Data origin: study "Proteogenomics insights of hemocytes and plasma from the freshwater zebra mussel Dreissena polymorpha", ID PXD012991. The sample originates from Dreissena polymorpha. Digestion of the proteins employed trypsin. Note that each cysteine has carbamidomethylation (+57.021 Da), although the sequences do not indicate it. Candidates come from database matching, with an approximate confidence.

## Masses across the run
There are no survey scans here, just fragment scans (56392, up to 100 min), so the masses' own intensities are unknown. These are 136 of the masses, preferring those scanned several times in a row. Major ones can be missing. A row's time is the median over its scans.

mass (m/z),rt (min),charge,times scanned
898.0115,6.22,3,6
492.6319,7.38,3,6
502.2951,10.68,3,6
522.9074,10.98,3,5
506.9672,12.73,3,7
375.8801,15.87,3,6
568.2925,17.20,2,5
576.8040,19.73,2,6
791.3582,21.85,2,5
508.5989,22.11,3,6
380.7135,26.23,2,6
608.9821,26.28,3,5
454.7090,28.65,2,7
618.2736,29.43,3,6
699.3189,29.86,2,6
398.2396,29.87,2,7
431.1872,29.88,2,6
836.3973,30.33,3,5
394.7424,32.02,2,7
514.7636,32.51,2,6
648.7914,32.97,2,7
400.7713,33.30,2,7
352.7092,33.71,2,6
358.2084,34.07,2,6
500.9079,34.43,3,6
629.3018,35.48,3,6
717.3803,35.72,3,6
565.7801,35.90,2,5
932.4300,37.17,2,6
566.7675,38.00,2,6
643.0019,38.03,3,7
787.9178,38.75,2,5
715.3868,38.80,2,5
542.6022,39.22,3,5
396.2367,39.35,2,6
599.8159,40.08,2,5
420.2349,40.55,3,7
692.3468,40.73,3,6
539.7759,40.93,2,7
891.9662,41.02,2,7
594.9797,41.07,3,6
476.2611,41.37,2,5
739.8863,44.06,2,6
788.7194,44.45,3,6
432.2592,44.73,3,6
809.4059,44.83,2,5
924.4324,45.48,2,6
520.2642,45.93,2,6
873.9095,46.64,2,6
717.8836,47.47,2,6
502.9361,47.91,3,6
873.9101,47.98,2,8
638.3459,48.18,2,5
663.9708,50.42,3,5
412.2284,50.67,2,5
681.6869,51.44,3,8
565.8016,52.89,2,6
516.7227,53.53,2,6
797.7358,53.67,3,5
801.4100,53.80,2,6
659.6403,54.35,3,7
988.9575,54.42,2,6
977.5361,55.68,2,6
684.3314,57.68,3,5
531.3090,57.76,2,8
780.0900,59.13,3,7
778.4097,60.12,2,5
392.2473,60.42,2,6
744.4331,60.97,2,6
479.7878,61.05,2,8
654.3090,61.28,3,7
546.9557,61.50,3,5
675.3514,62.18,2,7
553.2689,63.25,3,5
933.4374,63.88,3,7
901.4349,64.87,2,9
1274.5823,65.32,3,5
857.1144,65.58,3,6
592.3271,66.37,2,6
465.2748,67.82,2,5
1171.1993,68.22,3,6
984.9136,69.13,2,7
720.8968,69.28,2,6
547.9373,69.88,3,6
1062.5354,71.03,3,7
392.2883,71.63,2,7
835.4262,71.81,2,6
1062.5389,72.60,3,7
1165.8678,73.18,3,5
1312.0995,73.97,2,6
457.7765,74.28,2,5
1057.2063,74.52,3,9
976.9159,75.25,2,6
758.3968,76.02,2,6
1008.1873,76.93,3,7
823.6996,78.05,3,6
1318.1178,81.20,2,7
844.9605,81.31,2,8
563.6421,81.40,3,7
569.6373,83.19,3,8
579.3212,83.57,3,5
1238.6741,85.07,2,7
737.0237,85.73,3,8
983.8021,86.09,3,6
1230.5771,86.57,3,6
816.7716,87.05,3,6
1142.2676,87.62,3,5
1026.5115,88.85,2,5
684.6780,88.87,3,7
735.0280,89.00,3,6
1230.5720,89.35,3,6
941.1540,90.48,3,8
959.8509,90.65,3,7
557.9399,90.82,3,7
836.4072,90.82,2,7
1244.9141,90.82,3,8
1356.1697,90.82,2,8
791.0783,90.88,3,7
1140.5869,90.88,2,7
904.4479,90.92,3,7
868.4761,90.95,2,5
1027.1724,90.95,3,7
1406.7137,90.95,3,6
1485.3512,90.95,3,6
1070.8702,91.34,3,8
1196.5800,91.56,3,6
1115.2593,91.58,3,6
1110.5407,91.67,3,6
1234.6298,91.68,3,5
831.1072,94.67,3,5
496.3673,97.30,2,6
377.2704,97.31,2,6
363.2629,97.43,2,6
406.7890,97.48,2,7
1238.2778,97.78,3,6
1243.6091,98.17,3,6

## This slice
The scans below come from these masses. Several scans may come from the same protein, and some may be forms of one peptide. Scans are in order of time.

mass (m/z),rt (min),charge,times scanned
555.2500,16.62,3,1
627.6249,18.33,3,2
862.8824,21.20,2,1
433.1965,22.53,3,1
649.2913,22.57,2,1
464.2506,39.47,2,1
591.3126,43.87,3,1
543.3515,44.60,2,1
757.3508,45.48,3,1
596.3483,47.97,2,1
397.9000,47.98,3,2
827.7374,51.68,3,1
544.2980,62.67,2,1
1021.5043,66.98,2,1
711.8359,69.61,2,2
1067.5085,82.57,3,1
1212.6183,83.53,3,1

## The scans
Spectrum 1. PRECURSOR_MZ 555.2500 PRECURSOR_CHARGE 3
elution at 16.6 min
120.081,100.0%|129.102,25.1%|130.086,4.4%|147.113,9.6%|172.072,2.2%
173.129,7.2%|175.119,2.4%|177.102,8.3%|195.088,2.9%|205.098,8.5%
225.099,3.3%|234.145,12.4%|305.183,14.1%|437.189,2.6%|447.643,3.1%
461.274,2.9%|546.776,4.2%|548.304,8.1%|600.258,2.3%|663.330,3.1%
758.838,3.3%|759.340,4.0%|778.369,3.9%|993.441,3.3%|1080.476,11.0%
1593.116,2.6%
Possible identities:
  FGNAGHSTNDDSGVASK (99%)
Protein: Uncharacterized protein (DPMN_145835, A0A9D4F979)
Fragment annotation:
120.081,100.0% = imm(F)|129.102,25.1% = y1-H2O+|130.086,4.4% = y1-NH3+|147.113,9.6% = y1+|172.072,2.2% = int GN
173.129,7.2% = unknown|175.119,2.4% = unknown|177.102,8.3% = a2+|195.088,2.9% = int GH|205.098,8.5% = b2+
225.099,3.3% = int HS|234.145,12.4% = y2+|305.183,14.1% = y3+|437.189,2.6% = unknown|447.643,3.1% = unknown
461.274,2.9% = y5+|546.776,4.2% = unknown|548.304,8.1% = y6+|600.258,2.3% = unknown|663.330,3.1% = y7+
758.838,3.3% = y16++|759.340,4.0% = y16++ isotope|778.369,3.9% = y8+|993.441,3.3% = y10+|1080.476,11.0% = y11+
1593.116,2.6% = unknown

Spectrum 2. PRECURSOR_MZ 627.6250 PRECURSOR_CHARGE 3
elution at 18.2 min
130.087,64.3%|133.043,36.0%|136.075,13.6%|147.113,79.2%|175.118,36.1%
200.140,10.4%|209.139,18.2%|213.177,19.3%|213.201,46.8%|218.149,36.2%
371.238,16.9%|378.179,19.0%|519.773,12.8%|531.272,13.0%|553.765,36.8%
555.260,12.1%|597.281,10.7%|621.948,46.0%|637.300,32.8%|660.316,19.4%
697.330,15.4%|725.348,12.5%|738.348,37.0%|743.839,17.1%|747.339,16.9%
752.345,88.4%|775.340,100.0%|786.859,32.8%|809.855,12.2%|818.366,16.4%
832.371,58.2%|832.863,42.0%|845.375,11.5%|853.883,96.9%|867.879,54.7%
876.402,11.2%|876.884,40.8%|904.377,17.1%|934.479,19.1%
Possible identities:
  RLTCEDENVRTECAK (99%)
Protein: Proline iminopeptidase (DPMN_057837, A0A9D4HFD0)
Fragment annotation:
130.087,64.3% = y1-NH3+|133.043,36.0% = imm(C(cam))|136.075,13.6% = unknown|147.113,79.2% = y1+|175.118,36.1% = unknown
200.140,10.4% = y2-H2O+|209.139,18.2% = unknown|213.177,19.3% = unknown|213.201,46.8% = unknown|218.149,36.2% = y2+
371.238,16.9% = b3+|378.179,19.0% = y3+|519.773,12.8% = unknown|531.272,13.0% = b4+|553.765,36.8% = y9++
555.260,12.1% = unknown|597.281,10.7% = unknown|621.948,46.0% = parent-NH3+++|637.300,32.8% = b10++|660.316,19.4% = b5+
697.330,15.4% = unknown|725.348,12.5% = unknown|738.348,37.0% = unknown|743.839,17.1% = b12-NH3++|747.339,16.9% = y6-NH3+
752.345,88.4% = b12++|775.340,100.0% = b6+|786.859,32.8% = unknown|809.855,12.2% = unknown|818.366,16.4% = unknown
832.371,58.2% = b13++|832.863,42.0% = unknown|845.375,11.5% = unknown|853.883,96.9% = y14-H2O++|867.879,54.7% = b14++
876.402,11.2% = unknown|876.884,40.8% = unknown|904.377,17.1% = b7+|934.479,19.1% = unknown

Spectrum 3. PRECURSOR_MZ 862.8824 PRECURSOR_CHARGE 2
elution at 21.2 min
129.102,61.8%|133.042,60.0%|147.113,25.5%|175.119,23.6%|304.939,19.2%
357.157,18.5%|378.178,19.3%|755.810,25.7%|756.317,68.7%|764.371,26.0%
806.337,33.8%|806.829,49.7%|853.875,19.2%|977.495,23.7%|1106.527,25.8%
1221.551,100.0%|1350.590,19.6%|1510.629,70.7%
Possible identities:
  LTCEDENVRTECAK (99%)
Protein: Proline iminopeptidase (DPMN_057837, A0A9D4HFD0)
Fragment annotation:
129.102,61.8% = y1-H2O+|133.042,60.0% = imm(C(cam))|147.113,25.5% = y1+|175.119,23.6% = unknown|304.939,19.2% = unknown
357.157,18.5% = b3-H2O+|378.178,19.3% = y3+|755.810,25.7% = y12++|756.317,68.7% = unknown|764.371,26.0% = y6+
806.337,33.8% = y13++|806.829,49.7% = unknown|853.875,19.2% = parent-H2O++|977.495,23.7% = y8+|1106.527,25.8% = y9+
1221.551,100.0% = y10+|1350.590,19.6% = y11+|1510.629,70.7% = y12+

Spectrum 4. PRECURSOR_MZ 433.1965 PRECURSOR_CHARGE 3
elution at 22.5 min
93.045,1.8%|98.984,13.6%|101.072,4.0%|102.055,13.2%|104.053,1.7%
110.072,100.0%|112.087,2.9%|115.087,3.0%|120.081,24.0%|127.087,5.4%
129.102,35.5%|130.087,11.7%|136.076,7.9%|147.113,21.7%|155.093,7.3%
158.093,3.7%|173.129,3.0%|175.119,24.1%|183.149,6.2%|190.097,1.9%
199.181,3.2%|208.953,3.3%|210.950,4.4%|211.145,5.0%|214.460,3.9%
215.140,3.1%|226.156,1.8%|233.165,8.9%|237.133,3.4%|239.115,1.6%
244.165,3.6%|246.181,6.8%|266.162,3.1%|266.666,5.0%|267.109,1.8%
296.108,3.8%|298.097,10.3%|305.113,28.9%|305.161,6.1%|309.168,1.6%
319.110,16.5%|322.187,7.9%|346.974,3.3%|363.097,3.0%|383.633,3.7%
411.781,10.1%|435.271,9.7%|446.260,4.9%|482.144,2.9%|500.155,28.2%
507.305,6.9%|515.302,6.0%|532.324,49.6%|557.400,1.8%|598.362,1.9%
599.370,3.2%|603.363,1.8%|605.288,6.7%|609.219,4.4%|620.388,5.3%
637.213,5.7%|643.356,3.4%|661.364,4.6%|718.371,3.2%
Possible identities:
  HCSDHEPLFR (99%)
Protein: Xaa-Pro dipeptidase (DPMN_175637, A0A9D4IG83)
Fragment annotation:
93.045,1.8% = unknown|98.984,13.6% = unknown|101.072,4.0% = unknown|102.055,13.2% = imm(E)|104.053,1.7% = unknown
110.072,100.0% = imm(H)|112.087,2.9% = imm(R-NH3)|115.087,3.0% = unknown|120.081,24.0% = imm(F)|127.087,5.4% = unknown
129.102,35.5% = unknown|130.087,11.7% = unknown|136.076,7.9% = unknown|147.113,21.7% = unknown|155.093,7.3% = unknown
158.093,3.7% = y1-NH3+|173.129,3.0% = unknown|175.119,24.1% = y1+|183.149,6.2% = int PL-CO|190.097,1.9% = unknown
199.181,3.2% = unknown|208.953,3.3% = unknown|210.950,4.4% = unknown|211.145,5.0% = int PL|214.460,3.9% = unknown
215.140,3.1% = unknown|226.156,1.8% = unknown|233.165,8.9% = unknown|237.133,3.4% = unknown|239.115,1.6% = int HE-CO
244.165,3.6% = unknown|246.181,6.8% = unknown|266.162,3.1% = unknown|266.666,5.0% = y4++|267.109,1.8% = int HE
296.108,3.8% = unknown|298.097,10.3% = b2+|305.113,28.9% = unknown|305.161,6.1% = y2-NH3+|309.168,1.6% = unknown
319.110,16.5% = b5++|322.187,7.9% = y2+|346.974,3.3% = unknown|363.097,3.0% = int CSD|383.633,3.7% = b6++
411.781,10.1% = unknown|435.271,9.7% = y3+|446.260,4.9% = unknown|482.144,2.9% = b4-H2O+|500.155,28.2% = b4+
507.305,6.9% = unknown|515.302,6.0% = y4-NH3+|532.324,49.6% = y4+|557.400,1.8% = unknown|598.362,1.9% = unknown
599.370,3.2% = unknown|603.363,1.8% = unknown|605.288,6.7% = unknown|609.219,4.4% = a5+|620.388,5.3% = unknown
637.213,5.7% = b5+|643.356,3.4% = y5-H2O+|661.364,4.6% = y5+|718.371,3.2% = unknown

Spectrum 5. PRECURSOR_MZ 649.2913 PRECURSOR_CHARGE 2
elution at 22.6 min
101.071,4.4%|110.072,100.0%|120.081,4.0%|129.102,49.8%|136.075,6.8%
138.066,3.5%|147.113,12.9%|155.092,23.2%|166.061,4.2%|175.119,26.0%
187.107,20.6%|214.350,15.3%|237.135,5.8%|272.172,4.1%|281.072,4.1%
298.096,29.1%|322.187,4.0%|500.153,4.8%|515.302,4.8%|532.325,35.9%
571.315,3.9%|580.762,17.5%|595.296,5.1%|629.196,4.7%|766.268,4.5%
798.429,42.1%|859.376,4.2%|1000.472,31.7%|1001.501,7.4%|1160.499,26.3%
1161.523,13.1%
The same neutral mass as scan 4, in a different charge state and at about the same time. The peaks in common include that scan's b2+, b4+, y1+, y2+ and y4+.
Possible identities:
  HCSDHEPLFR (99%)
Protein: Xaa-Pro dipeptidase (DPMN_175637, A0A9D4IG83)
Fragment annotation:
101.071,4.4% = unknown|110.072,100.0% = imm(H)|120.081,4.0% = imm(F)|129.102,49.8% = unknown|136.075,6.8% = unknown
138.066,3.5% = unknown|147.113,12.9% = unknown|155.092,23.2% = unknown|166.061,4.2% = unknown|175.119,26.0% = y1+
187.107,20.6% = unknown|214.350,15.3% = unknown|237.135,5.8% = unknown|272.172,4.1% = unknown|281.072,4.1% = unknown
298.096,29.1% = b2+|322.187,4.0% = y2+|500.153,4.8% = b4+|515.302,4.8% = y4-NH3+|532.325,35.9% = y4+
571.315,3.9% = unknown|580.762,17.5% = y9++|595.296,5.1% = unknown|629.196,4.7% = unknown|766.268,4.5% = b6+
798.429,42.1% = y6+|859.376,4.2% = unknown|1000.472,31.7% = y8+|1001.501,7.4% = unknown|1160.499,26.3% = y9+
1161.523,13.1% = unknown

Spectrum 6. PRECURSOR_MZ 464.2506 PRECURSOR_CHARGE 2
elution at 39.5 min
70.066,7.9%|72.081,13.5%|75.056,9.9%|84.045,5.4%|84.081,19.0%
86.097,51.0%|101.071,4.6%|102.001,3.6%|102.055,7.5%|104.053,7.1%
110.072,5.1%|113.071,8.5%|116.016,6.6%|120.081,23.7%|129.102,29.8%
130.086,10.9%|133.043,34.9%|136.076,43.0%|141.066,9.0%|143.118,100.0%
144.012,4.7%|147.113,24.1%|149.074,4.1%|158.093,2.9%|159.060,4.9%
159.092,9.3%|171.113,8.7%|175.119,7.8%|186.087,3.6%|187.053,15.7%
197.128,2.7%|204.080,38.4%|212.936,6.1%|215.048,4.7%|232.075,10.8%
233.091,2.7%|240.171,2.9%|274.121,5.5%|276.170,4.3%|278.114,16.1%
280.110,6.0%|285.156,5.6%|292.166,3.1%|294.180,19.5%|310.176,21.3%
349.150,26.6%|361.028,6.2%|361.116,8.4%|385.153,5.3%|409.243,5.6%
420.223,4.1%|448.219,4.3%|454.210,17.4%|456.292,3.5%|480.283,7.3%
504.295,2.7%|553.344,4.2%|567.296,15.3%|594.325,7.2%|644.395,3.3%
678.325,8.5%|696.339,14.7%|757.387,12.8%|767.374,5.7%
Possible identities:
  GIYNAVYK (99%)
Protein: Xaa-Pro dipeptidase (DPMN_175637, A0A9D4IG83)
Fragment annotation:
70.066,7.9% = unknown|72.081,13.5% = imm(V)|75.056,9.9% = unknown|84.045,5.4% = unknown|84.081,19.0% = imm(K-NH3)
86.097,51.0% = imm(L/I)|101.071,4.6% = unknown|102.001,3.6% = unknown|102.055,7.5% = unknown|104.053,7.1% = unknown
110.072,5.1% = unknown|113.071,8.5% = unknown|116.016,6.6% = unknown|120.081,23.7% = unknown|129.102,29.8% = y1-H2O+
130.086,10.9% = y1-NH3+|133.043,34.9% = unknown|136.076,43.0% = imm(Y)|141.066,9.0% = unknown|143.118,100.0% = a2+
144.012,4.7% = unknown|147.113,24.1% = y1+|149.074,4.1% = unknown|158.093,2.9% = unknown|159.060,4.9% = unknown
159.092,9.3% = unknown|171.113,8.7% = b2+|175.119,7.8% = unknown|186.087,3.6% = unknown|187.053,15.7% = unknown
197.128,2.7% = unknown|204.080,38.4% = unknown|212.936,6.1% = unknown|215.048,4.7% = unknown|232.075,10.8% = unknown
233.091,2.7% = unknown|240.171,2.9% = unknown|274.121,5.5% = unknown|276.170,4.3% = unknown|278.114,16.1% = unknown
280.110,6.0% = unknown|285.156,5.6% = int NAV|292.166,3.1% = y2-H2O+|294.180,19.5% = unknown|310.176,21.3% = y2+
349.150,26.6% = int YNA|361.028,6.2% = unknown|361.116,8.4% = unknown|385.153,5.3% = unknown|409.243,5.6% = y3+
420.223,4.1% = a4+|448.219,4.3% = b4+|454.210,17.4% = unknown|456.292,3.5% = unknown|480.283,7.3% = y4+
504.295,2.7% = unknown|553.344,4.2% = unknown|567.296,15.3% = unknown|594.325,7.2% = y5+|644.395,3.3% = unknown
678.325,8.5% = unknown|696.339,14.7% = unknown|757.387,12.8% = y6+|767.374,5.7% = unknown
Probable co-eluting peptide: CAELCFK, charge 2, m/z 464.21; its peaks: b2+ 232.075, y2+ 294.180, b3+ 361.116, y3+ 454.210, y4+ 567.296, y5+ 696.339, y6+ 767.374

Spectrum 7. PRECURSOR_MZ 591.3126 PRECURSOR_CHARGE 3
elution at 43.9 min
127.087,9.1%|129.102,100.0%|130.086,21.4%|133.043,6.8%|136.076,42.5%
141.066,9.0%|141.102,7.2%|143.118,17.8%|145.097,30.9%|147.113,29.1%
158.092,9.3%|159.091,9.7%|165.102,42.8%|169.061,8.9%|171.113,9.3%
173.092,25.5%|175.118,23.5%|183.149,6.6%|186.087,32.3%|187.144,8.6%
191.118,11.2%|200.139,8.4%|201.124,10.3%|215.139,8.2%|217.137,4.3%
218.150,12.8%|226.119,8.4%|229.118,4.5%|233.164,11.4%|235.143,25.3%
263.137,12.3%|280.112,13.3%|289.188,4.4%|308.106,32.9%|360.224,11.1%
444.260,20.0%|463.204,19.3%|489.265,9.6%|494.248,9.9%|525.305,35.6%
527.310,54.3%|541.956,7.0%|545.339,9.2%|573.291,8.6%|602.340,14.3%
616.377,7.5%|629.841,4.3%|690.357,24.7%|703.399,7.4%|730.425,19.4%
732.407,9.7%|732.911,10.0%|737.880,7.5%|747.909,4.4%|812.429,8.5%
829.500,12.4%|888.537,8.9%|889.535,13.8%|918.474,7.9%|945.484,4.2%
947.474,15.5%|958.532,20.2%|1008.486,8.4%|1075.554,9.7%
Possible identities:
  FCFIKKDETLEAAAK isolated at M+1 (99%)
Protein: Aminotransferase class I/classII large domain-containing protein (DPMN_152896, A0A9D4FMR8)
Fragment annotation:
127.087,9.1% = unknown|129.102,100.0% = y1-H2O+|130.086,21.4% = y1-NH3+|133.043,6.8% = imm(C(cam))|136.076,42.5% = unknown
141.066,9.0% = unknown|141.102,7.2% = unknown|143.118,17.8% = unknown|145.097,30.9% = y3++|147.113,29.1% = y1+
158.092,9.3% = unknown|159.091,9.7% = unknown|165.102,42.8% = unknown|169.061,8.9% = unknown|171.113,9.3% = unknown
173.092,25.5% = unknown|175.118,23.5% = unknown|183.149,6.6% = unknown|186.087,32.3% = unknown|187.144,8.6% = unknown
191.118,11.2% = unknown|200.139,8.4% = y2-H2O+|201.124,10.3% = y2-NH3+|215.139,8.2% = unknown|217.137,4.3% = unknown
218.150,12.8% = y2+|226.119,8.4% = unknown|229.118,4.5% = unknown|233.164,11.4% = unknown|235.143,25.3% = unknown
263.137,12.3% = unknown|280.112,13.3% = a2+|289.188,4.4% = y3+|308.106,32.9% = b2+|360.224,11.1% = y4+
444.260,20.0% = unknown|463.204,19.3% = unknown|489.265,9.6% = y5+|494.248,9.9% = unknown|525.305,35.6% = unknown
527.310,54.3% = unknown|541.956,7.0% = unknown|545.339,9.2% = unknown|573.291,8.6% = unknown|602.340,14.3% = y6+
616.377,7.5% = unknown|629.841,4.3% = unknown|690.357,24.7% = unknown|703.399,7.4% = y7+|730.425,19.4% = unknown
732.407,9.7% = y13++|732.911,10.0% = y13++ isotope|737.880,7.5% = unknown|747.909,4.4% = unknown|812.429,8.5% = y14++
829.500,12.4% = unknown|888.537,8.9% = unknown|889.535,13.8% = unknown|918.474,7.9% = unknown|945.484,4.2% = unknown
947.474,15.5% = y9+|958.532,20.2% = unknown|1008.486,8.4% = unknown|1075.554,9.7% = y10+

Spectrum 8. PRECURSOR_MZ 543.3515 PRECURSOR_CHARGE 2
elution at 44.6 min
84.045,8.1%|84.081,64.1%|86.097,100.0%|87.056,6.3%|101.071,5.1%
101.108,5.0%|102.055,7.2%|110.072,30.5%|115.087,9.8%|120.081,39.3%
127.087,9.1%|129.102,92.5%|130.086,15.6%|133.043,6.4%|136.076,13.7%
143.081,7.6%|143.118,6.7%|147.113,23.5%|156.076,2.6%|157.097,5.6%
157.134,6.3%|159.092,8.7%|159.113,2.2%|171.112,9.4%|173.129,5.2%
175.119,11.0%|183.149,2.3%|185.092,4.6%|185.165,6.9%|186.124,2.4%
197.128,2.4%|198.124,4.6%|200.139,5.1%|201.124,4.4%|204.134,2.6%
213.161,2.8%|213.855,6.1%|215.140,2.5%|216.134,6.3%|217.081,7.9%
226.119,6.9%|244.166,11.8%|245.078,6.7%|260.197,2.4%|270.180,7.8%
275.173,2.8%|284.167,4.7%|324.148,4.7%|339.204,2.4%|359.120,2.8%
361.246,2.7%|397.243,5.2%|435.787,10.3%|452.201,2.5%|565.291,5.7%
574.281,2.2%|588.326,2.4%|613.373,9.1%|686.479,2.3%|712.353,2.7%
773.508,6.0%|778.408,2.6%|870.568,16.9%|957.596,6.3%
Possible identities:
  KSPSVLLTLK (99%)
Protein: Xaa-Pro dipeptidase (DPMN_175637, A0A9D4IG83)
Fragment annotation:
84.045,8.1% = unknown|84.081,64.1% = imm(K-NH3)|86.097,100.0% = imm(L/I)|87.056,6.3% = unknown|101.071,5.1% = unknown
101.108,5.0% = a1+|102.055,7.2% = unknown|110.072,30.5% = unknown|115.087,9.8% = unknown|120.081,39.3% = unknown
127.087,9.1% = unknown|129.102,92.5% = y1-H2O+|130.086,15.6% = y1-NH3+|133.043,6.4% = unknown|136.076,13.7% = unknown
143.081,7.6% = unknown|143.118,6.7% = unknown|147.113,23.5% = y1+|156.076,2.6% = unknown|157.097,5.6% = unknown
157.134,6.3% = unknown|159.092,8.7% = unknown|159.113,2.2% = unknown|171.112,9.4% = unknown|173.129,5.2% = unknown
175.119,11.0% = unknown|183.149,2.3% = unknown|185.092,4.6% = unknown|185.165,6.9% = unknown|186.124,2.4% = unknown
197.128,2.4% = unknown|198.124,4.6% = b2-H2O+|200.139,5.1% = unknown|201.124,4.4% = unknown|204.134,2.6% = unknown
213.161,2.8% = unknown|213.855,6.1% = unknown|215.140,2.5% = unknown|216.134,6.3% = b2+|217.081,7.9% = unknown
226.119,6.9% = unknown|244.166,11.8% = unknown|245.078,6.7% = unknown|260.197,2.4% = y2+|270.180,7.8% = unknown
275.173,2.8% = unknown|284.167,4.7% = unknown|324.148,4.7% = unknown|339.204,2.4% = unknown|359.120,2.8% = unknown
361.246,2.7% = y3+|397.243,5.2% = int PSVL|435.787,10.3% = y8++|452.201,2.5% = unknown|565.291,5.7% = unknown
574.281,2.2% = unknown|588.326,2.4% = unknown|613.373,9.1% = unknown|686.479,2.3% = y6+|712.353,2.7% = unknown
773.508,6.0% = y7+|778.408,2.6% = unknown|870.568,16.9% = y8+|957.596,6.3% = y9+

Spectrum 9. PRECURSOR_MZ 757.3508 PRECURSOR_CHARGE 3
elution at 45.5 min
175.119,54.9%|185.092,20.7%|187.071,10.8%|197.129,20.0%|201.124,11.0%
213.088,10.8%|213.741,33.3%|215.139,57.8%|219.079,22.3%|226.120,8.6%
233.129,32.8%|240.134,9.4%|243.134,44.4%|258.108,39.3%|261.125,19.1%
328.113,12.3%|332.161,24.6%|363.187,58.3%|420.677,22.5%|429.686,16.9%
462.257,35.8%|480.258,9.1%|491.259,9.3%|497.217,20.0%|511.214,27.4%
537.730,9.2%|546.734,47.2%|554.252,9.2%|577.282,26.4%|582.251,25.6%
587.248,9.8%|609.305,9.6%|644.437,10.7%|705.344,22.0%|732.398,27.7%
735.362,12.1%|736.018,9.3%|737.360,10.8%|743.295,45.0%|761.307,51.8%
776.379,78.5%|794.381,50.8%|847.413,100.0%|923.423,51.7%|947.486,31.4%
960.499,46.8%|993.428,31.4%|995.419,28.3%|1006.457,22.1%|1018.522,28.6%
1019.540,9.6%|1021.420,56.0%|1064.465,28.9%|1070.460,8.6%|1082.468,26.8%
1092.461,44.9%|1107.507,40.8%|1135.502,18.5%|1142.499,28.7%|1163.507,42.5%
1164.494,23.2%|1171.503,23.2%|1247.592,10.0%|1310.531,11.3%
Possible identities:
  ADRDESSPYAAM[Oxidation]LAAQDVSEK (90%)
Protein: 40S ribosomal protein S14 (DPMN_035459, A0A9D4MAL8)
Fragment annotation:
175.119,54.9% = unknown|185.092,20.7% = int SP|187.071,10.8% = b2+|197.129,20.0% = unknown|201.124,11.0% = unknown
213.088,10.8% = unknown|213.741,33.3% = unknown|215.139,57.8% = unknown|219.079,22.3% = int AM[Oxidation]|226.120,8.6% = unknown
233.129,32.8% = int PY-CO|240.134,9.4% = unknown|243.134,44.4% = unknown|258.108,39.3% = unknown|261.125,19.1% = int PY
328.113,12.3% = unknown|332.161,24.6% = int PYA|363.187,58.3% = y3+|420.677,22.5% = b8-H2O++|429.686,16.9% = b8++
462.257,35.8% = y4+|480.258,9.1% = unknown|491.259,9.3% = unknown|497.217,20.0% = unknown|511.214,27.4% = b9++
537.730,9.2% = b10-H2O++|546.734,47.2% = b10++|554.252,9.2% = unknown|577.282,26.4% = y5+|582.251,25.6% = b11++
587.248,9.8% = b5+|609.305,9.6% = unknown|644.437,10.7% = unknown|705.344,22.0% = y6+|732.398,27.7% = unknown
735.362,12.1% = unknown|736.018,9.3% = parent-CH4SO+++|737.360,10.8% = unknown|743.295,45.0% = b7-H2O+|761.307,51.8% = b7+
776.379,78.5% = y7+|794.381,50.8% = unknown|847.413,100.0% = y8+|923.423,51.7% = unknown|947.486,31.4% = unknown
960.499,46.8% = y9+|993.428,31.4% = a9+|995.419,28.3% = unknown|1006.457,22.1% = unknown|1018.522,28.6% = unknown
1019.540,9.6% = unknown|1021.420,56.0% = b9+|1064.465,28.9% = a10+|1070.460,8.6% = unknown|1082.468,26.8% = unknown
1092.461,44.9% = b10+|1107.507,40.8% = unknown|1135.502,18.5% = a11+|1142.499,28.7% = unknown|1163.507,42.5% = b11+
1164.494,23.2% = unknown|1171.503,23.2% = unknown|1247.592,10.0% = unknown|1310.531,11.3% = b12+

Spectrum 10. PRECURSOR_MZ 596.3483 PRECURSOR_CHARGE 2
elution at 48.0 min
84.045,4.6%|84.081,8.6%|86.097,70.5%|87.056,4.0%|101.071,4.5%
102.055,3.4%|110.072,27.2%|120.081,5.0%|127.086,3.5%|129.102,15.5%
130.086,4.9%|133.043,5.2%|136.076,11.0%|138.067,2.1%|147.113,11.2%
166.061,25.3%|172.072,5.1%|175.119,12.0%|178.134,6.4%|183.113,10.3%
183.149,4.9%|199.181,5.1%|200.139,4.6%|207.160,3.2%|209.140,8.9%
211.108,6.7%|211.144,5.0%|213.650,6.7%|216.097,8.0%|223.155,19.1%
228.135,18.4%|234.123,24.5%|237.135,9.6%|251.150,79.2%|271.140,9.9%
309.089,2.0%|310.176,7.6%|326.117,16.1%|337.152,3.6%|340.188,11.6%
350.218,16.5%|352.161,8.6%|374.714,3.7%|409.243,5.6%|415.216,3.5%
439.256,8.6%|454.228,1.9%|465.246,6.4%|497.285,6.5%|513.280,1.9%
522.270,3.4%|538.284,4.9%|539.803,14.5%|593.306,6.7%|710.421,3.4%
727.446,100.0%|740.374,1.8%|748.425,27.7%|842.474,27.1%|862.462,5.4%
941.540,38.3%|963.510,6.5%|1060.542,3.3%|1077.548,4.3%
Possible identities:
  LHVDPTLLQR (99%)
Protein: Proline iminopeptidase (DPMN_057837, A0A9D4HFD0)
Fragment annotation:
84.045,4.6% = imm(Q-NH3)|84.081,8.6% = unknown|86.097,70.5% = imm(L/I)|87.056,4.0% = unknown|101.071,4.5% = imm(Q)
102.055,3.4% = unknown|110.072,27.2% = imm(H)|120.081,5.0% = unknown|127.086,3.5% = unknown|129.102,15.5% = unknown
130.086,4.9% = unknown|133.043,5.2% = unknown|136.076,11.0% = unknown|138.067,2.1% = unknown|147.113,11.2% = unknown
166.061,25.3% = unknown|172.072,5.1% = unknown|175.119,12.0% = y1+|178.134,6.4% = unknown|183.113,10.3% = unknown
183.149,4.9% = unknown|199.181,5.1% = unknown|200.139,4.6% = unknown|207.160,3.2% = unknown|209.140,8.9% = int HV-CO
211.108,6.7% = unknown|211.144,5.0% = unknown|213.650,6.7% = unknown|216.097,8.0% = unknown|223.155,19.1% = a2+
228.135,18.4% = unknown|234.123,24.5% = unknown|237.135,9.6% = int HV|251.150,79.2% = b2+|271.140,9.9% = unknown
309.089,2.0% = unknown|310.176,7.6% = unknown|326.117,16.1% = unknown|337.152,3.6% = unknown|340.188,11.6% = unknown
350.218,16.5% = b3+|352.161,8.6% = int HVD|374.714,3.7% = unknown|409.243,5.6% = unknown|415.216,3.5% = unknown
439.256,8.6% = unknown|454.228,1.9% = unknown|465.246,6.4% = b4+|497.285,6.5% = unknown|513.280,1.9% = unknown
522.270,3.4% = unknown|538.284,4.9% = unknown|539.803,14.5% = y9++|593.306,6.7% = unknown|710.421,3.4% = y6-NH3+
727.446,100.0% = y6+|740.374,1.8% = unknown|748.425,27.7% = unknown|842.474,27.1% = y7+|862.462,5.4% = unknown
941.540,38.3% = y8+|963.510,6.5% = unknown|1060.542,3.3% = unknown|1077.548,4.3% = unknown
Probable co-eluting peptide: INTNPIEVYK, charge 2, m/z 595.83; its peaks: y1+ 147.113, b2+ 228.135, y2+ 310.176, y3+ 409.243, y4+ 538.284, y6+ 748.425, y7+ 862.462, y8+ 963.510

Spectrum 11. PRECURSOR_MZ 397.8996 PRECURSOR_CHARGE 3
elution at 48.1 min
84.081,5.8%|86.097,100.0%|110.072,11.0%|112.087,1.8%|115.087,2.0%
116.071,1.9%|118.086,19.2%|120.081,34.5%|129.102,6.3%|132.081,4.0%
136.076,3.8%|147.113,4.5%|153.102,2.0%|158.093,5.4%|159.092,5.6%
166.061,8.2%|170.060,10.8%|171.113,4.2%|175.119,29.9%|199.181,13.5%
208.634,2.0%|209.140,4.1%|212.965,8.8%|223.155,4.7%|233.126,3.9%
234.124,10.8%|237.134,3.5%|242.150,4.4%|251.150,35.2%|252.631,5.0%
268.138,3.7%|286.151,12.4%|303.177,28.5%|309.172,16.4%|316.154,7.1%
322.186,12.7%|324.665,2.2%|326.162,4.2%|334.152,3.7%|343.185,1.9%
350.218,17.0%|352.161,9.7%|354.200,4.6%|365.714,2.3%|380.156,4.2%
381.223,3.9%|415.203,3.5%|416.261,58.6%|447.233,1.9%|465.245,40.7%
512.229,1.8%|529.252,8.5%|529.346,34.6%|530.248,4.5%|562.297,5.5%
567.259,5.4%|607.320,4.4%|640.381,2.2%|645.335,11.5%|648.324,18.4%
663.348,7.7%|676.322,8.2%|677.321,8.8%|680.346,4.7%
Same neutral mass as scan 10, in a different charge state and at about the same time. Recurring here: that scan's b2+, b3+, b4+ and y1+.
Possible identities:
  LHVDPTLLQR (99%)
Protein: Proline iminopeptidase (DPMN_057837, A0A9D4HFD0)
Fragment annotation:
84.081,5.8% = unknown|86.097,100.0% = imm(L/I)|110.072,11.0% = imm(H)|112.087,1.8% = imm(R-NH3)|115.087,2.0% = unknown
116.071,1.9% = unknown|118.086,19.2% = unknown|120.081,34.5% = unknown|129.102,6.3% = unknown|132.081,4.0% = unknown
136.076,3.8% = unknown|147.113,4.5% = unknown|153.102,2.0% = unknown|158.093,5.4% = y1-NH3+|159.092,5.6% = unknown
166.061,8.2% = unknown|170.060,10.8% = unknown|171.113,4.2% = unknown|175.119,29.9% = y1+|199.181,13.5% = unknown
208.634,2.0% = y3++|209.140,4.1% = int HV-CO|212.965,8.8% = unknown|223.155,4.7% = a2+|233.126,3.9% = b4++
234.124,10.8% = unknown|237.134,3.5% = int HV|242.150,4.4% = int LQ|251.150,35.2% = b2+|252.631,5.0% = unknown
268.138,3.7% = unknown|286.151,12.4% = y2-NH3+|303.177,28.5% = y2+|309.172,16.4% = unknown|316.154,7.1% = unknown
322.186,12.7% = unknown|324.665,2.2% = unknown|326.162,4.2% = unknown|334.152,3.7% = unknown|343.185,1.9% = unknown
350.218,17.0% = b3+|352.161,9.7% = int HVD|354.200,4.6% = unknown|365.714,2.3% = unknown|380.156,4.2% = unknown
381.223,3.9% = unknown|415.203,3.5% = unknown|416.261,58.6% = y3+|447.233,1.9% = b4-H2O+|465.245,40.7% = b4+
512.229,1.8% = unknown|529.252,8.5% = unknown|529.346,34.6% = y4+|530.248,4.5% = unknown|562.297,5.5% = b5+
567.259,5.4% = unknown|607.320,4.4% = unknown|640.381,2.2% = unknown|645.335,11.5% = b6-H2O+|648.324,18.4% = unknown
663.348,7.7% = b6+|676.322,8.2% = unknown|677.321,8.8% = unknown|680.346,4.7% = unknown

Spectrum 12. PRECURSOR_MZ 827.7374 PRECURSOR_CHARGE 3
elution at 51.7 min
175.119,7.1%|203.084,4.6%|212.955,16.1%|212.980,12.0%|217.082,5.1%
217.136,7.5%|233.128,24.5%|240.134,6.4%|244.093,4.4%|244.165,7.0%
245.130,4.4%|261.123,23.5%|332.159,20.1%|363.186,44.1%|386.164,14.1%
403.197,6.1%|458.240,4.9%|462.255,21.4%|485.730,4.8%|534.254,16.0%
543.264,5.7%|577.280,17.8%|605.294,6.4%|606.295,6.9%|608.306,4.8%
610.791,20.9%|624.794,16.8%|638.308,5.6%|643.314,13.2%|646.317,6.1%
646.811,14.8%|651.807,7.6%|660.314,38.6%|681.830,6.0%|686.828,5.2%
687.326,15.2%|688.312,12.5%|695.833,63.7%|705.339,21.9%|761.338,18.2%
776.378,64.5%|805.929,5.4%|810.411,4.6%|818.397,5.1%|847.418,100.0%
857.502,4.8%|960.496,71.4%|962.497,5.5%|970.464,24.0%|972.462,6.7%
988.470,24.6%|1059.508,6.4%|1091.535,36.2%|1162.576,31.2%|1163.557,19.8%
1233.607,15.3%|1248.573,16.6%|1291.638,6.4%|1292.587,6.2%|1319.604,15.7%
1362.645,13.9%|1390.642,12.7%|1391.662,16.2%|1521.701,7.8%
Compared with scan 9, this peptide measures about 211.16 Da heavier. Recurring here: that scan's y3+, y4+, y5+, y6+, y7+, y8+ and y9+. Moved by the same mass: that scan's b12+ to 1521.701 (b14+ here).
Possible identities:
  VKADRDESSPYAAMLAAQDVSEK (99%)
Protein: 40S ribosomal protein S14 (DPMN_035459, A0A9D4MAL8)
Fragment annotation:
175.119,7.1% = unknown|203.084,4.6% = int AM|212.955,16.1% = unknown|212.980,12.0% = unknown|217.082,5.1% = int ES
217.136,7.5% = int ML-CO|233.128,24.5% = int PY-CO|240.134,6.4% = unknown|244.093,4.4% = int QD|244.165,7.0% = unknown
245.130,4.4% = int ML|261.123,23.5% = int PY|332.159,20.1% = int PYA|363.186,44.1% = y3+|386.164,14.1% = int AAQD
403.197,6.1% = int PYAA|458.240,4.9% = unknown|462.255,21.4% = y4+|485.730,4.8% = b9-H2O++|534.254,16.0% = b10-H2O++
543.264,5.7% = b10++|577.280,17.8% = y5+|605.294,6.4% = unknown|606.295,6.9% = unknown|608.306,4.8% = y12-H2O++
610.791,20.9% = unknown|624.794,16.8% = b11++|638.308,5.6% = unknown|643.314,13.2% = unknown|646.317,6.1% = unknown
646.811,14.8% = unknown|651.807,7.6% = b12-NH3++|660.314,38.6% = b12++|681.830,6.0% = unknown|686.828,5.2% = b13-H2O++
687.326,15.2% = y6-H2O+|688.312,12.5% = y6-NH3+|695.833,63.7% = b13++|705.339,21.9% = y6+|761.338,18.2% = unknown
776.378,64.5% = y7+|805.929,5.4% = unknown|810.411,4.6% = unknown|818.397,5.1% = unknown|847.418,100.0% = y8+
857.502,4.8% = unknown|960.496,71.4% = y9+|962.497,5.5% = unknown|970.464,24.0% = b9-H2O+|972.462,6.7% = unknown
988.470,24.6% = b9+|1059.508,6.4% = unknown|1091.535,36.2% = y10+|1162.576,31.2% = y11+|1163.557,19.8% = unknown
1233.607,15.3% = y12+|1248.573,16.6% = b11+|1291.638,6.4% = unknown|1292.587,6.2% = unknown|1319.604,15.7% = b12+
1362.645,13.9% = unknown|1390.642,12.7% = b13+|1391.662,16.2% = unknown|1521.701,7.8% = b14+

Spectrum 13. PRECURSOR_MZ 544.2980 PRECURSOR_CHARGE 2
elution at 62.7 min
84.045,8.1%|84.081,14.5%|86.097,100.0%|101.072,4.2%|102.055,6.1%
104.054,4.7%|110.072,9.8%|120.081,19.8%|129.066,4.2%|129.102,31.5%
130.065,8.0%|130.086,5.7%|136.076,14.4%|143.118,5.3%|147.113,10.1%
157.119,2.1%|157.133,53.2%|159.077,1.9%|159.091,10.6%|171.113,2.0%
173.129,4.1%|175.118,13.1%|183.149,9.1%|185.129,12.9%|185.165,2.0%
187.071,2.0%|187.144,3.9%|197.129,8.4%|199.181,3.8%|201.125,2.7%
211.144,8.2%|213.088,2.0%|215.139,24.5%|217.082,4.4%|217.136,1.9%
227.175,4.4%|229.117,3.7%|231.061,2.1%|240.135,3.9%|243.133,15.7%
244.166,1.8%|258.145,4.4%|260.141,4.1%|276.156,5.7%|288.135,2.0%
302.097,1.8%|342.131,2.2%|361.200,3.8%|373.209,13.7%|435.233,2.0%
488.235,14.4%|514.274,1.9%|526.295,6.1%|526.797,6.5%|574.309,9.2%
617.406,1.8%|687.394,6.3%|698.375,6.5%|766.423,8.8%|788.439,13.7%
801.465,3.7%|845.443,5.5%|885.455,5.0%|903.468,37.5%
Possible identities:
  AIDTLNVWR (99%)
Protein: Uncharacterized protein (DPMN_145835, A0A9D4F979)
Fragment annotation:
84.045,8.1% = unknown|84.081,14.5% = unknown|86.097,100.0% = imm(L/I)|101.072,4.2% = unknown|102.055,6.1% = unknown
104.054,4.7% = unknown|110.072,9.8% = unknown|120.081,19.8% = unknown|129.066,4.2% = unknown|129.102,31.5% = unknown
130.065,8.0% = unknown|130.086,5.7% = unknown|136.076,14.4% = unknown|143.118,5.3% = unknown|147.113,10.1% = unknown
157.119,2.1% = unknown|157.133,53.2% = a2+|159.077,1.9% = unknown|159.091,10.6% = imm(W)|171.113,2.0% = unknown
173.129,4.1% = unknown|175.118,13.1% = y1+|183.149,9.1% = unknown|185.129,12.9% = b2+|185.165,2.0% = unknown
187.071,2.0% = unknown|187.144,3.9% = int TL-CO|197.129,8.4% = int TL-H2O|199.181,3.8% = unknown|201.125,2.7% = int ID-CO
211.144,8.2% = unknown|213.088,2.0% = unknown|215.139,24.5% = int TL|217.082,4.4% = int DT|217.136,1.9% = unknown
227.175,4.4% = unknown|229.117,3.7% = int ID|231.061,2.1% = unknown|240.135,3.9% = unknown|243.133,15.7% = unknown
244.166,1.8% = unknown|258.145,4.4% = unknown|260.141,4.1% = unknown|276.156,5.7% = unknown|288.135,2.0% = unknown
302.097,1.8% = unknown|342.131,2.2% = unknown|361.200,3.8% = y2+|373.209,13.7% = unknown|435.233,2.0% = unknown
488.235,14.4% = unknown|514.274,1.9% = unknown|526.295,6.1% = unknown|526.797,6.5% = unknown|574.309,9.2% = y4+
617.406,1.8% = unknown|687.394,6.3% = y5+|698.375,6.5% = unknown|766.423,8.8% = unknown|788.439,13.7% = y6+
801.465,3.7% = unknown|845.443,5.5% = unknown|885.455,5.0% = y7-H2O+|903.468,37.5% = y7+

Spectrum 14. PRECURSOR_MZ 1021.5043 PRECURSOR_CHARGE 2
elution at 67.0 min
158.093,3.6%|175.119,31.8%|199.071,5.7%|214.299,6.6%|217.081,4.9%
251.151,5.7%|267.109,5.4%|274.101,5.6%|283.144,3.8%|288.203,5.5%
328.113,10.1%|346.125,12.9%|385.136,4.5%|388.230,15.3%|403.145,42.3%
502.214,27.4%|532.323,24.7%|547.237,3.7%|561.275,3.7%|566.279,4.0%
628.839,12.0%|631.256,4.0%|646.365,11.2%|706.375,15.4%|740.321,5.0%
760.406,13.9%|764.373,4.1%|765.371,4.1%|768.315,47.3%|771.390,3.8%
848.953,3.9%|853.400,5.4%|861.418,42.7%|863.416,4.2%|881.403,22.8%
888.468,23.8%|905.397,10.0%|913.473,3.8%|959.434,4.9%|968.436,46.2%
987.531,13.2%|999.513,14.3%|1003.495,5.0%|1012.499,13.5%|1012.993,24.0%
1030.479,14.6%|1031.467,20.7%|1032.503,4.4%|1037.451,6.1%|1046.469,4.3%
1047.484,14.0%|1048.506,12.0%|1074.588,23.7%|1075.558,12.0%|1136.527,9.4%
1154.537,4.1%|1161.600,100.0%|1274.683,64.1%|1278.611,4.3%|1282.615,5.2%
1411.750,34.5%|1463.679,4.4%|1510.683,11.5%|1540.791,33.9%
Possible identities:
  [Acetyl]-SSEGVEHLSSVQNNPFIR (99%)
Protein: Uncharacterized protein (DPMN_145835, A0A9D4F979)
Fragment annotation:
158.093,3.6% = y1-NH3+|175.119,31.8% = y1+|199.071,5.7% = b2-H2O+|214.299,6.6% = unknown|217.081,4.9% = b2+
251.151,5.7% = int HL|267.109,5.4% = int EH|274.101,5.6% = int SEG|283.144,3.8% = unknown|288.203,5.5% = y2+
328.113,10.1% = b3-H2O+|346.125,12.9% = b3+|385.136,4.5% = b4-H2O+|388.230,15.3% = unknown|403.145,42.3% = b4+
502.214,27.4% = b5+|532.323,24.7% = y4+|547.237,3.7% = unknown|561.275,3.7% = unknown|566.279,4.0% = unknown
628.839,12.0% = y11-H2O++|631.256,4.0% = b6+|646.365,11.2% = y5+|706.375,15.4% = y12++|740.321,5.0% = a7+
760.406,13.9% = y6+|764.373,4.1% = unknown|765.371,4.1% = unknown|768.315,47.3% = b7+|771.390,3.8% = unknown
848.953,3.9% = y15++|853.400,5.4% = a8+|861.418,42.7% = unknown|863.416,4.2% = unknown|881.403,22.8% = b8+
888.468,23.8% = y7+|905.397,10.0% = unknown|913.473,3.8% = y16++|959.434,4.9% = unknown|968.436,46.2% = b9+
987.531,13.2% = y8+|999.513,14.3% = unknown|1003.495,5.0% = unknown|1012.499,13.5% = parent-H2O++|1012.993,24.0% = parent-NH3++
1030.479,14.6% = unknown|1031.467,20.7% = unknown|1032.503,4.4% = unknown|1037.451,6.1% = b10-H2O+|1046.469,4.3% = unknown
1047.484,14.0% = unknown|1048.506,12.0% = unknown|1074.588,23.7% = y9+|1075.558,12.0% = unknown|1136.527,9.4% = b11-H2O+
1154.537,4.1% = b11+|1161.600,100.0% = y10+|1274.683,64.1% = y11+|1278.611,4.3% = unknown|1282.615,5.2% = b12+
1411.750,34.5% = y12+|1463.679,4.4% = unknown|1510.683,11.5% = b14+|1540.791,33.9% = y13+

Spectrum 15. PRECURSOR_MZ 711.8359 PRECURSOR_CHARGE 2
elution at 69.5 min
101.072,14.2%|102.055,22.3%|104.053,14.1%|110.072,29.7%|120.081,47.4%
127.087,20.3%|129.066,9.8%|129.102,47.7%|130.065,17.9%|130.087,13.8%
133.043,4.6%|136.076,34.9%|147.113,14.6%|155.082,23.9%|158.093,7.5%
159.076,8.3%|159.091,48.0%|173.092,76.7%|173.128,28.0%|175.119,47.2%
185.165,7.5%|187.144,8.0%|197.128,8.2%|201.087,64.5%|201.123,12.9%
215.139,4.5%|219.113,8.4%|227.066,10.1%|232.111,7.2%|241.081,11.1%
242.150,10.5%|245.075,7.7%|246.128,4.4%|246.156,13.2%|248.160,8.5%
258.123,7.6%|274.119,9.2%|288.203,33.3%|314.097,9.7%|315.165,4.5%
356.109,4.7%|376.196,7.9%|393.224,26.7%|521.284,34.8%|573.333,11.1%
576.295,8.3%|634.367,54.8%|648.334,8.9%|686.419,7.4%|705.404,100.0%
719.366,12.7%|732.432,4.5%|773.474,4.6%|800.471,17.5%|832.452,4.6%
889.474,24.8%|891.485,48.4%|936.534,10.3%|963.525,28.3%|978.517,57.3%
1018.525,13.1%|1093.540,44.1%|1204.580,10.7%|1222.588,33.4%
Possible identities:
  AEEDSWALQFAR (99%)
Protein: Proline iminopeptidase (DPMN_057837, A0A9D4HFD0)
Fragment annotation:
101.072,14.2% = imm(Q)|102.055,22.3% = imm(E)|104.053,14.1% = unknown|110.072,29.7% = unknown|120.081,47.4% = imm(F)
127.087,20.3% = unknown|129.066,9.8% = unknown|129.102,47.7% = unknown|130.065,17.9% = unknown|130.087,13.8% = unknown
133.043,4.6% = unknown|136.076,34.9% = unknown|147.113,14.6% = unknown|155.082,23.9% = unknown|158.093,7.5% = y1-NH3+
159.076,8.3% = unknown|159.091,48.0% = imm(W)|173.092,76.7% = a2+|173.128,28.0% = unknown|175.119,47.2% = y1+
185.165,7.5% = unknown|187.144,8.0% = unknown|197.128,8.2% = unknown|201.087,64.5% = b2+|201.123,12.9% = unknown
215.139,4.5% = unknown|219.113,8.4% = int FA|227.066,10.1% = int ED-H2O|232.111,7.2% = unknown|241.081,11.1% = unknown
242.150,10.5% = int LQ|245.075,7.7% = int ED|246.128,4.4% = unknown|246.156,13.2% = y2+|248.160,8.5% = unknown
258.123,7.6% = int WA|274.119,9.2% = int SW|288.203,33.3% = unknown|314.097,9.7% = unknown|315.165,4.5% = unknown
356.109,4.7% = unknown|376.196,7.9% = y3-NH3+|393.224,26.7% = y3+|521.284,34.8% = y4+|573.333,11.1% = unknown
576.295,8.3% = unknown|634.367,54.8% = y5+|648.334,8.9% = unknown|686.419,7.4% = unknown|705.404,100.0% = y6+
719.366,12.7% = unknown|732.432,4.5% = unknown|773.474,4.6% = unknown|800.471,17.5% = unknown|832.452,4.6% = unknown
889.474,24.8% = unknown|891.485,48.4% = y7+|936.534,10.3% = unknown|963.525,28.3% = unknown|978.517,57.3% = y8+
1018.525,13.1% = unknown|1093.540,44.1% = y9+|1204.580,10.7% = y10-H2O+|1222.588,33.4% = y10+

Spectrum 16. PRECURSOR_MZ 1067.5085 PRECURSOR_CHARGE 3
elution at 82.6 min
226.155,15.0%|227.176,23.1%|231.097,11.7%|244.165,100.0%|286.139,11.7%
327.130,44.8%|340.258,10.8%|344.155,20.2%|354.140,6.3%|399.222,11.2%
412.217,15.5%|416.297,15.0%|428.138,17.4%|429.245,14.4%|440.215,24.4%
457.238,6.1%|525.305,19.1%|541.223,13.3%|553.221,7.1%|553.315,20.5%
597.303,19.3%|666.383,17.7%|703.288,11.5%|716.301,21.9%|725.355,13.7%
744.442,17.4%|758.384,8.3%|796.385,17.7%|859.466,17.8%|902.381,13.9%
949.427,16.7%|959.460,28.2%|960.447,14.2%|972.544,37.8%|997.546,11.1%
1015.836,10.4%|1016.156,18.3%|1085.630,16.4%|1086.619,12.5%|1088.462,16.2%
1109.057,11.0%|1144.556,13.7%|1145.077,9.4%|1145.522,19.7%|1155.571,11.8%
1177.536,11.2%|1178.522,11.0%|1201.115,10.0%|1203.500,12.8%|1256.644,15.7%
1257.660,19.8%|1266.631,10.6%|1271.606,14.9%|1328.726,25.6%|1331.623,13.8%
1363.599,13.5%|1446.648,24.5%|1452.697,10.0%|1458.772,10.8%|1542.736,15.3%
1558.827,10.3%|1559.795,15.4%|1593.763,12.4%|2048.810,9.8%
Possible identities:
  IECHYFVNGGWFETEGWILDNVDKIR isolated at M+3 (55%)
  IECHYFVN[Deamidated]GGWFETEGWILDNVDKIR isolated at M+2 (35%)
The 1 Da shift has two readings: isotope or deamidation.
Protein: Proline iminopeptidase (DPMN_057837, A0A9D4HFD0)
Fragment annotation (first sequence):
226.155,15.0% = unknown|227.176,23.1% = unknown|231.097,11.7% = unknown|244.165,100.0% = unknown|286.139,11.7% = unknown
327.130,44.8% = unknown|340.258,10.8% = unknown|344.155,20.2% = unknown|354.140,6.3% = unknown|399.222,11.2% = unknown
412.217,15.5% = unknown|416.297,15.0% = y3+|428.138,17.4% = unknown|429.245,14.4% = unknown|440.215,24.4% = unknown
457.238,6.1% = int NVDK|525.305,19.1% = unknown|541.223,13.3% = unknown|553.221,7.1% = unknown|553.315,20.5% = unknown
597.303,19.3% = unknown|666.383,17.7% = unknown|703.288,11.5% = b5+|716.301,21.9% = unknown|725.355,13.7% = unknown
744.442,17.4% = y6+|758.384,8.3% = unknown|796.385,17.7% = unknown|859.466,17.8% = y7+|902.381,13.9% = unknown
949.427,16.7% = b7+|959.460,28.2% = unknown|960.447,14.2% = unknown|972.544,37.8% = y8+|997.546,11.1% = unknown
1015.836,10.4% = unknown|1016.156,18.3% = unknown|1085.630,16.4% = y9+|1086.619,12.5% = unknown|1088.462,16.2% = unknown
1109.057,11.0% = unknown|1144.556,13.7% = unknown|1145.077,9.4% = unknown|1145.522,19.7% = unknown|1155.571,11.8% = unknown
1177.536,11.2% = unknown|1178.522,11.0% = unknown|1201.115,10.0% = unknown|1203.500,12.8% = unknown|1256.644,15.7% = unknown
1257.660,19.8% = unknown|1266.631,10.6% = unknown|1271.606,14.9% = unknown|1328.726,25.6% = y11+|1331.623,13.8% = unknown
1363.599,13.5% = b11+|1446.648,24.5% = b24-H2O++|1452.697,10.0% = unknown|1458.772,10.8% = unknown|1542.736,15.3% = y25++
1558.827,10.3% = y13+|1559.795,15.4% = unknown|1593.763,12.4% = unknown|2048.810,9.8% = unknown

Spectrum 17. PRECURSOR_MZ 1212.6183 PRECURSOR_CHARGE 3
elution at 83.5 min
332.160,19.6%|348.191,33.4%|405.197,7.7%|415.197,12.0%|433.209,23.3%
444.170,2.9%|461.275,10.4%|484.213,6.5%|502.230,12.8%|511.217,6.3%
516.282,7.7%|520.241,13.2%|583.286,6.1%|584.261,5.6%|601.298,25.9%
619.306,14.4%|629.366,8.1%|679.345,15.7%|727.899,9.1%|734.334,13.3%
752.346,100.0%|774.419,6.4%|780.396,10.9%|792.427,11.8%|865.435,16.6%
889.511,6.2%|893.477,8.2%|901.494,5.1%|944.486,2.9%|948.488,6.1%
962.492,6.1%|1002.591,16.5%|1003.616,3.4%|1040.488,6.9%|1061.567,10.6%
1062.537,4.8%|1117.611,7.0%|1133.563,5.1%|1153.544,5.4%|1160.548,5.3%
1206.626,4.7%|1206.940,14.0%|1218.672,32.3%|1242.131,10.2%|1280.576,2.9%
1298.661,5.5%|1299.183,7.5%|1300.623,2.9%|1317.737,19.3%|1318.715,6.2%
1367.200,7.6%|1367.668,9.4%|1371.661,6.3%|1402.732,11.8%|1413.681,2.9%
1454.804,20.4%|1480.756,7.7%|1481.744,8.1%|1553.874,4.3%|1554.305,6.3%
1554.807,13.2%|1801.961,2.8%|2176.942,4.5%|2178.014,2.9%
Possible identities:
  EGENVFGVAHIFASFNDTFVHVTDLSGKETLVR (90%)
Protein: 40S ribosomal protein S14 (DPMN_035459, A0A9D4MAL8)
Fragment annotation:
332.160,19.6% = unknown|348.191,33.4% = int TFV|405.197,7.7% = unknown|415.197,12.0% = unknown|433.209,23.3% = unknown
444.170,2.9% = unknown|461.275,10.4% = unknown|484.213,6.5% = unknown|502.230,12.8% = unknown|511.217,6.3% = b5-H2O+
516.282,7.7% = unknown|520.241,13.2% = unknown|583.286,6.1% = unknown|584.261,5.6% = unknown|601.298,25.9% = unknown
619.306,14.4% = unknown|629.366,8.1% = unknown|679.345,15.7% = unknown|727.899,9.1% = y13++|734.334,13.3% = unknown
752.346,100.0% = unknown|774.419,6.4% = unknown|780.396,10.9% = unknown|792.427,11.8% = unknown|865.435,16.6% = unknown
889.511,6.2% = y8+|893.477,8.2% = unknown|901.494,5.1% = y16++|944.486,2.9% = unknown|948.488,6.1% = unknown
962.492,6.1% = unknown|1002.591,16.5% = y9+|1003.616,3.4% = unknown|1040.488,6.9% = b10+|1061.567,10.6% = unknown
1062.537,4.8% = unknown|1117.611,7.0% = y10+|1133.563,5.1% = unknown|1153.544,5.4% = b11+|1160.548,5.3% = unknown
1206.626,4.7% = parent-H2O+++|1206.940,14.0% = parent-NH3+++|1218.672,32.3% = y11+|1242.131,10.2% = y22++|1280.576,2.9% = unknown
1298.661,5.5% = y23++|1299.183,7.5% = unknown|1300.623,2.9% = b12+|1317.737,19.3% = y12+|1318.715,6.2% = unknown
1367.200,7.6% = y24++|1367.668,9.4% = unknown|1371.661,6.3% = b13+|1402.732,11.8% = y25++|1413.681,2.9% = unknown
1454.804,20.4% = y13+|1480.756,7.7% = y27++|1481.744,8.1% = unknown|1553.874,4.3% = y14+|1554.305,6.3% = y28++
1554.807,13.2% = y28++ isotope|1801.961,2.8% = y16+|2176.942,4.5% = unknown|2178.014,2.9% = unknown

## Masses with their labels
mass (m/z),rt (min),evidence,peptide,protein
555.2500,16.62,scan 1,FGNAGHSTNDDSGVASK,Uncharacterized protein (A0A9D4F979)
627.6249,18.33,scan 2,RLTCEDENVRTECAK,Proline iminopeptidase (A0A9D4HFD0)
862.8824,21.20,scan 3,LTCEDENVRTECAK,Proline iminopeptidase (A0A9D4HFD0)
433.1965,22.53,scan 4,HCSDHEPLFR,Xaa-Pro dipeptidase (A0A9D4IG83)
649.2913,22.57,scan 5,HCSDHEPLFR,Xaa-Pro dipeptidase (A0A9D4IG83)
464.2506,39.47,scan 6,GIYNAVYK,Xaa-Pro dipeptidase (A0A9D4IG83)
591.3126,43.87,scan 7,FCFIKKDETLEAAAK isolated at M+1,Aminotransferase class I/classII large domain-containing protein (A0A9D4FMR8)
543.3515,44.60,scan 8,KSPSVLLTLK,Xaa-Pro dipeptidase (A0A9D4IG83)
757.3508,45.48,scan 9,ADRDESSPYAAM[Oxidation]LAAQDVSEK,40S ribosomal protein S14 (A0A9D4MAL8)
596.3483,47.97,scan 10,LHVDPTLLQR,Proline iminopeptidase (A0A9D4HFD0)
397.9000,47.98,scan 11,LHVDPTLLQR,Proline iminopeptidase (A0A9D4HFD0)
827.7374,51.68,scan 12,VKADRDESSPYAAMLAAQDVSEK,40S ribosomal protein S14 (A0A9D4MAL8)
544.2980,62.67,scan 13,AIDTLNVWR,Uncharacterized protein (A0A9D4F979)
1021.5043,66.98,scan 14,[Acetyl]-SSEGVEHLSSVQNNPFIR,Uncharacterized protein (A0A9D4F979)
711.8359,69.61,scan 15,AEEDSWALQFAR,Proline iminopeptidase (A0A9D4HFD0)
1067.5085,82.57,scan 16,IECHYFVNGGWFETEGWILDNVDKIR isolated at M+3 (uncertain),Proline iminopeptidase (A0A9D4HFD0)
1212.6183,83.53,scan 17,EGENVFGVAHIFASFNDTFVHVTDLSGKETLVR,40S ribosomal protein S14 (A0A9D4MAL8)

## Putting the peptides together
- Scans 1, 13 and 14: 3 peptides of Uncharacterized protein (DPMN_145835, A0A9D4F979). These scans cover residues 2-19, 113-129 and 298-306 of its 1028 residues.
- Scans 2, 3, 10, 11, 15 and 16: 5 peptides of Proline iminopeptidase (DPMN_057837, A0A9D4HFD0). These scans cover residues 211-225 and 237-284 of its 345 residues.
- Scans 4, 5, 6 and 8: 3 peptides of Xaa-Pro dipeptidase (DPMN_175637, A0A9D4IG83). These scans cover residues 58-67, 140-149 and 305-312 of its 500 residues.
- Scans 9, 12 and 17: 3 peptides of 40S ribosomal protein S14 (DPMN_035459, A0A9D4MAL8). These scans cover residues 60-92 and 99-121 of its 188 residues.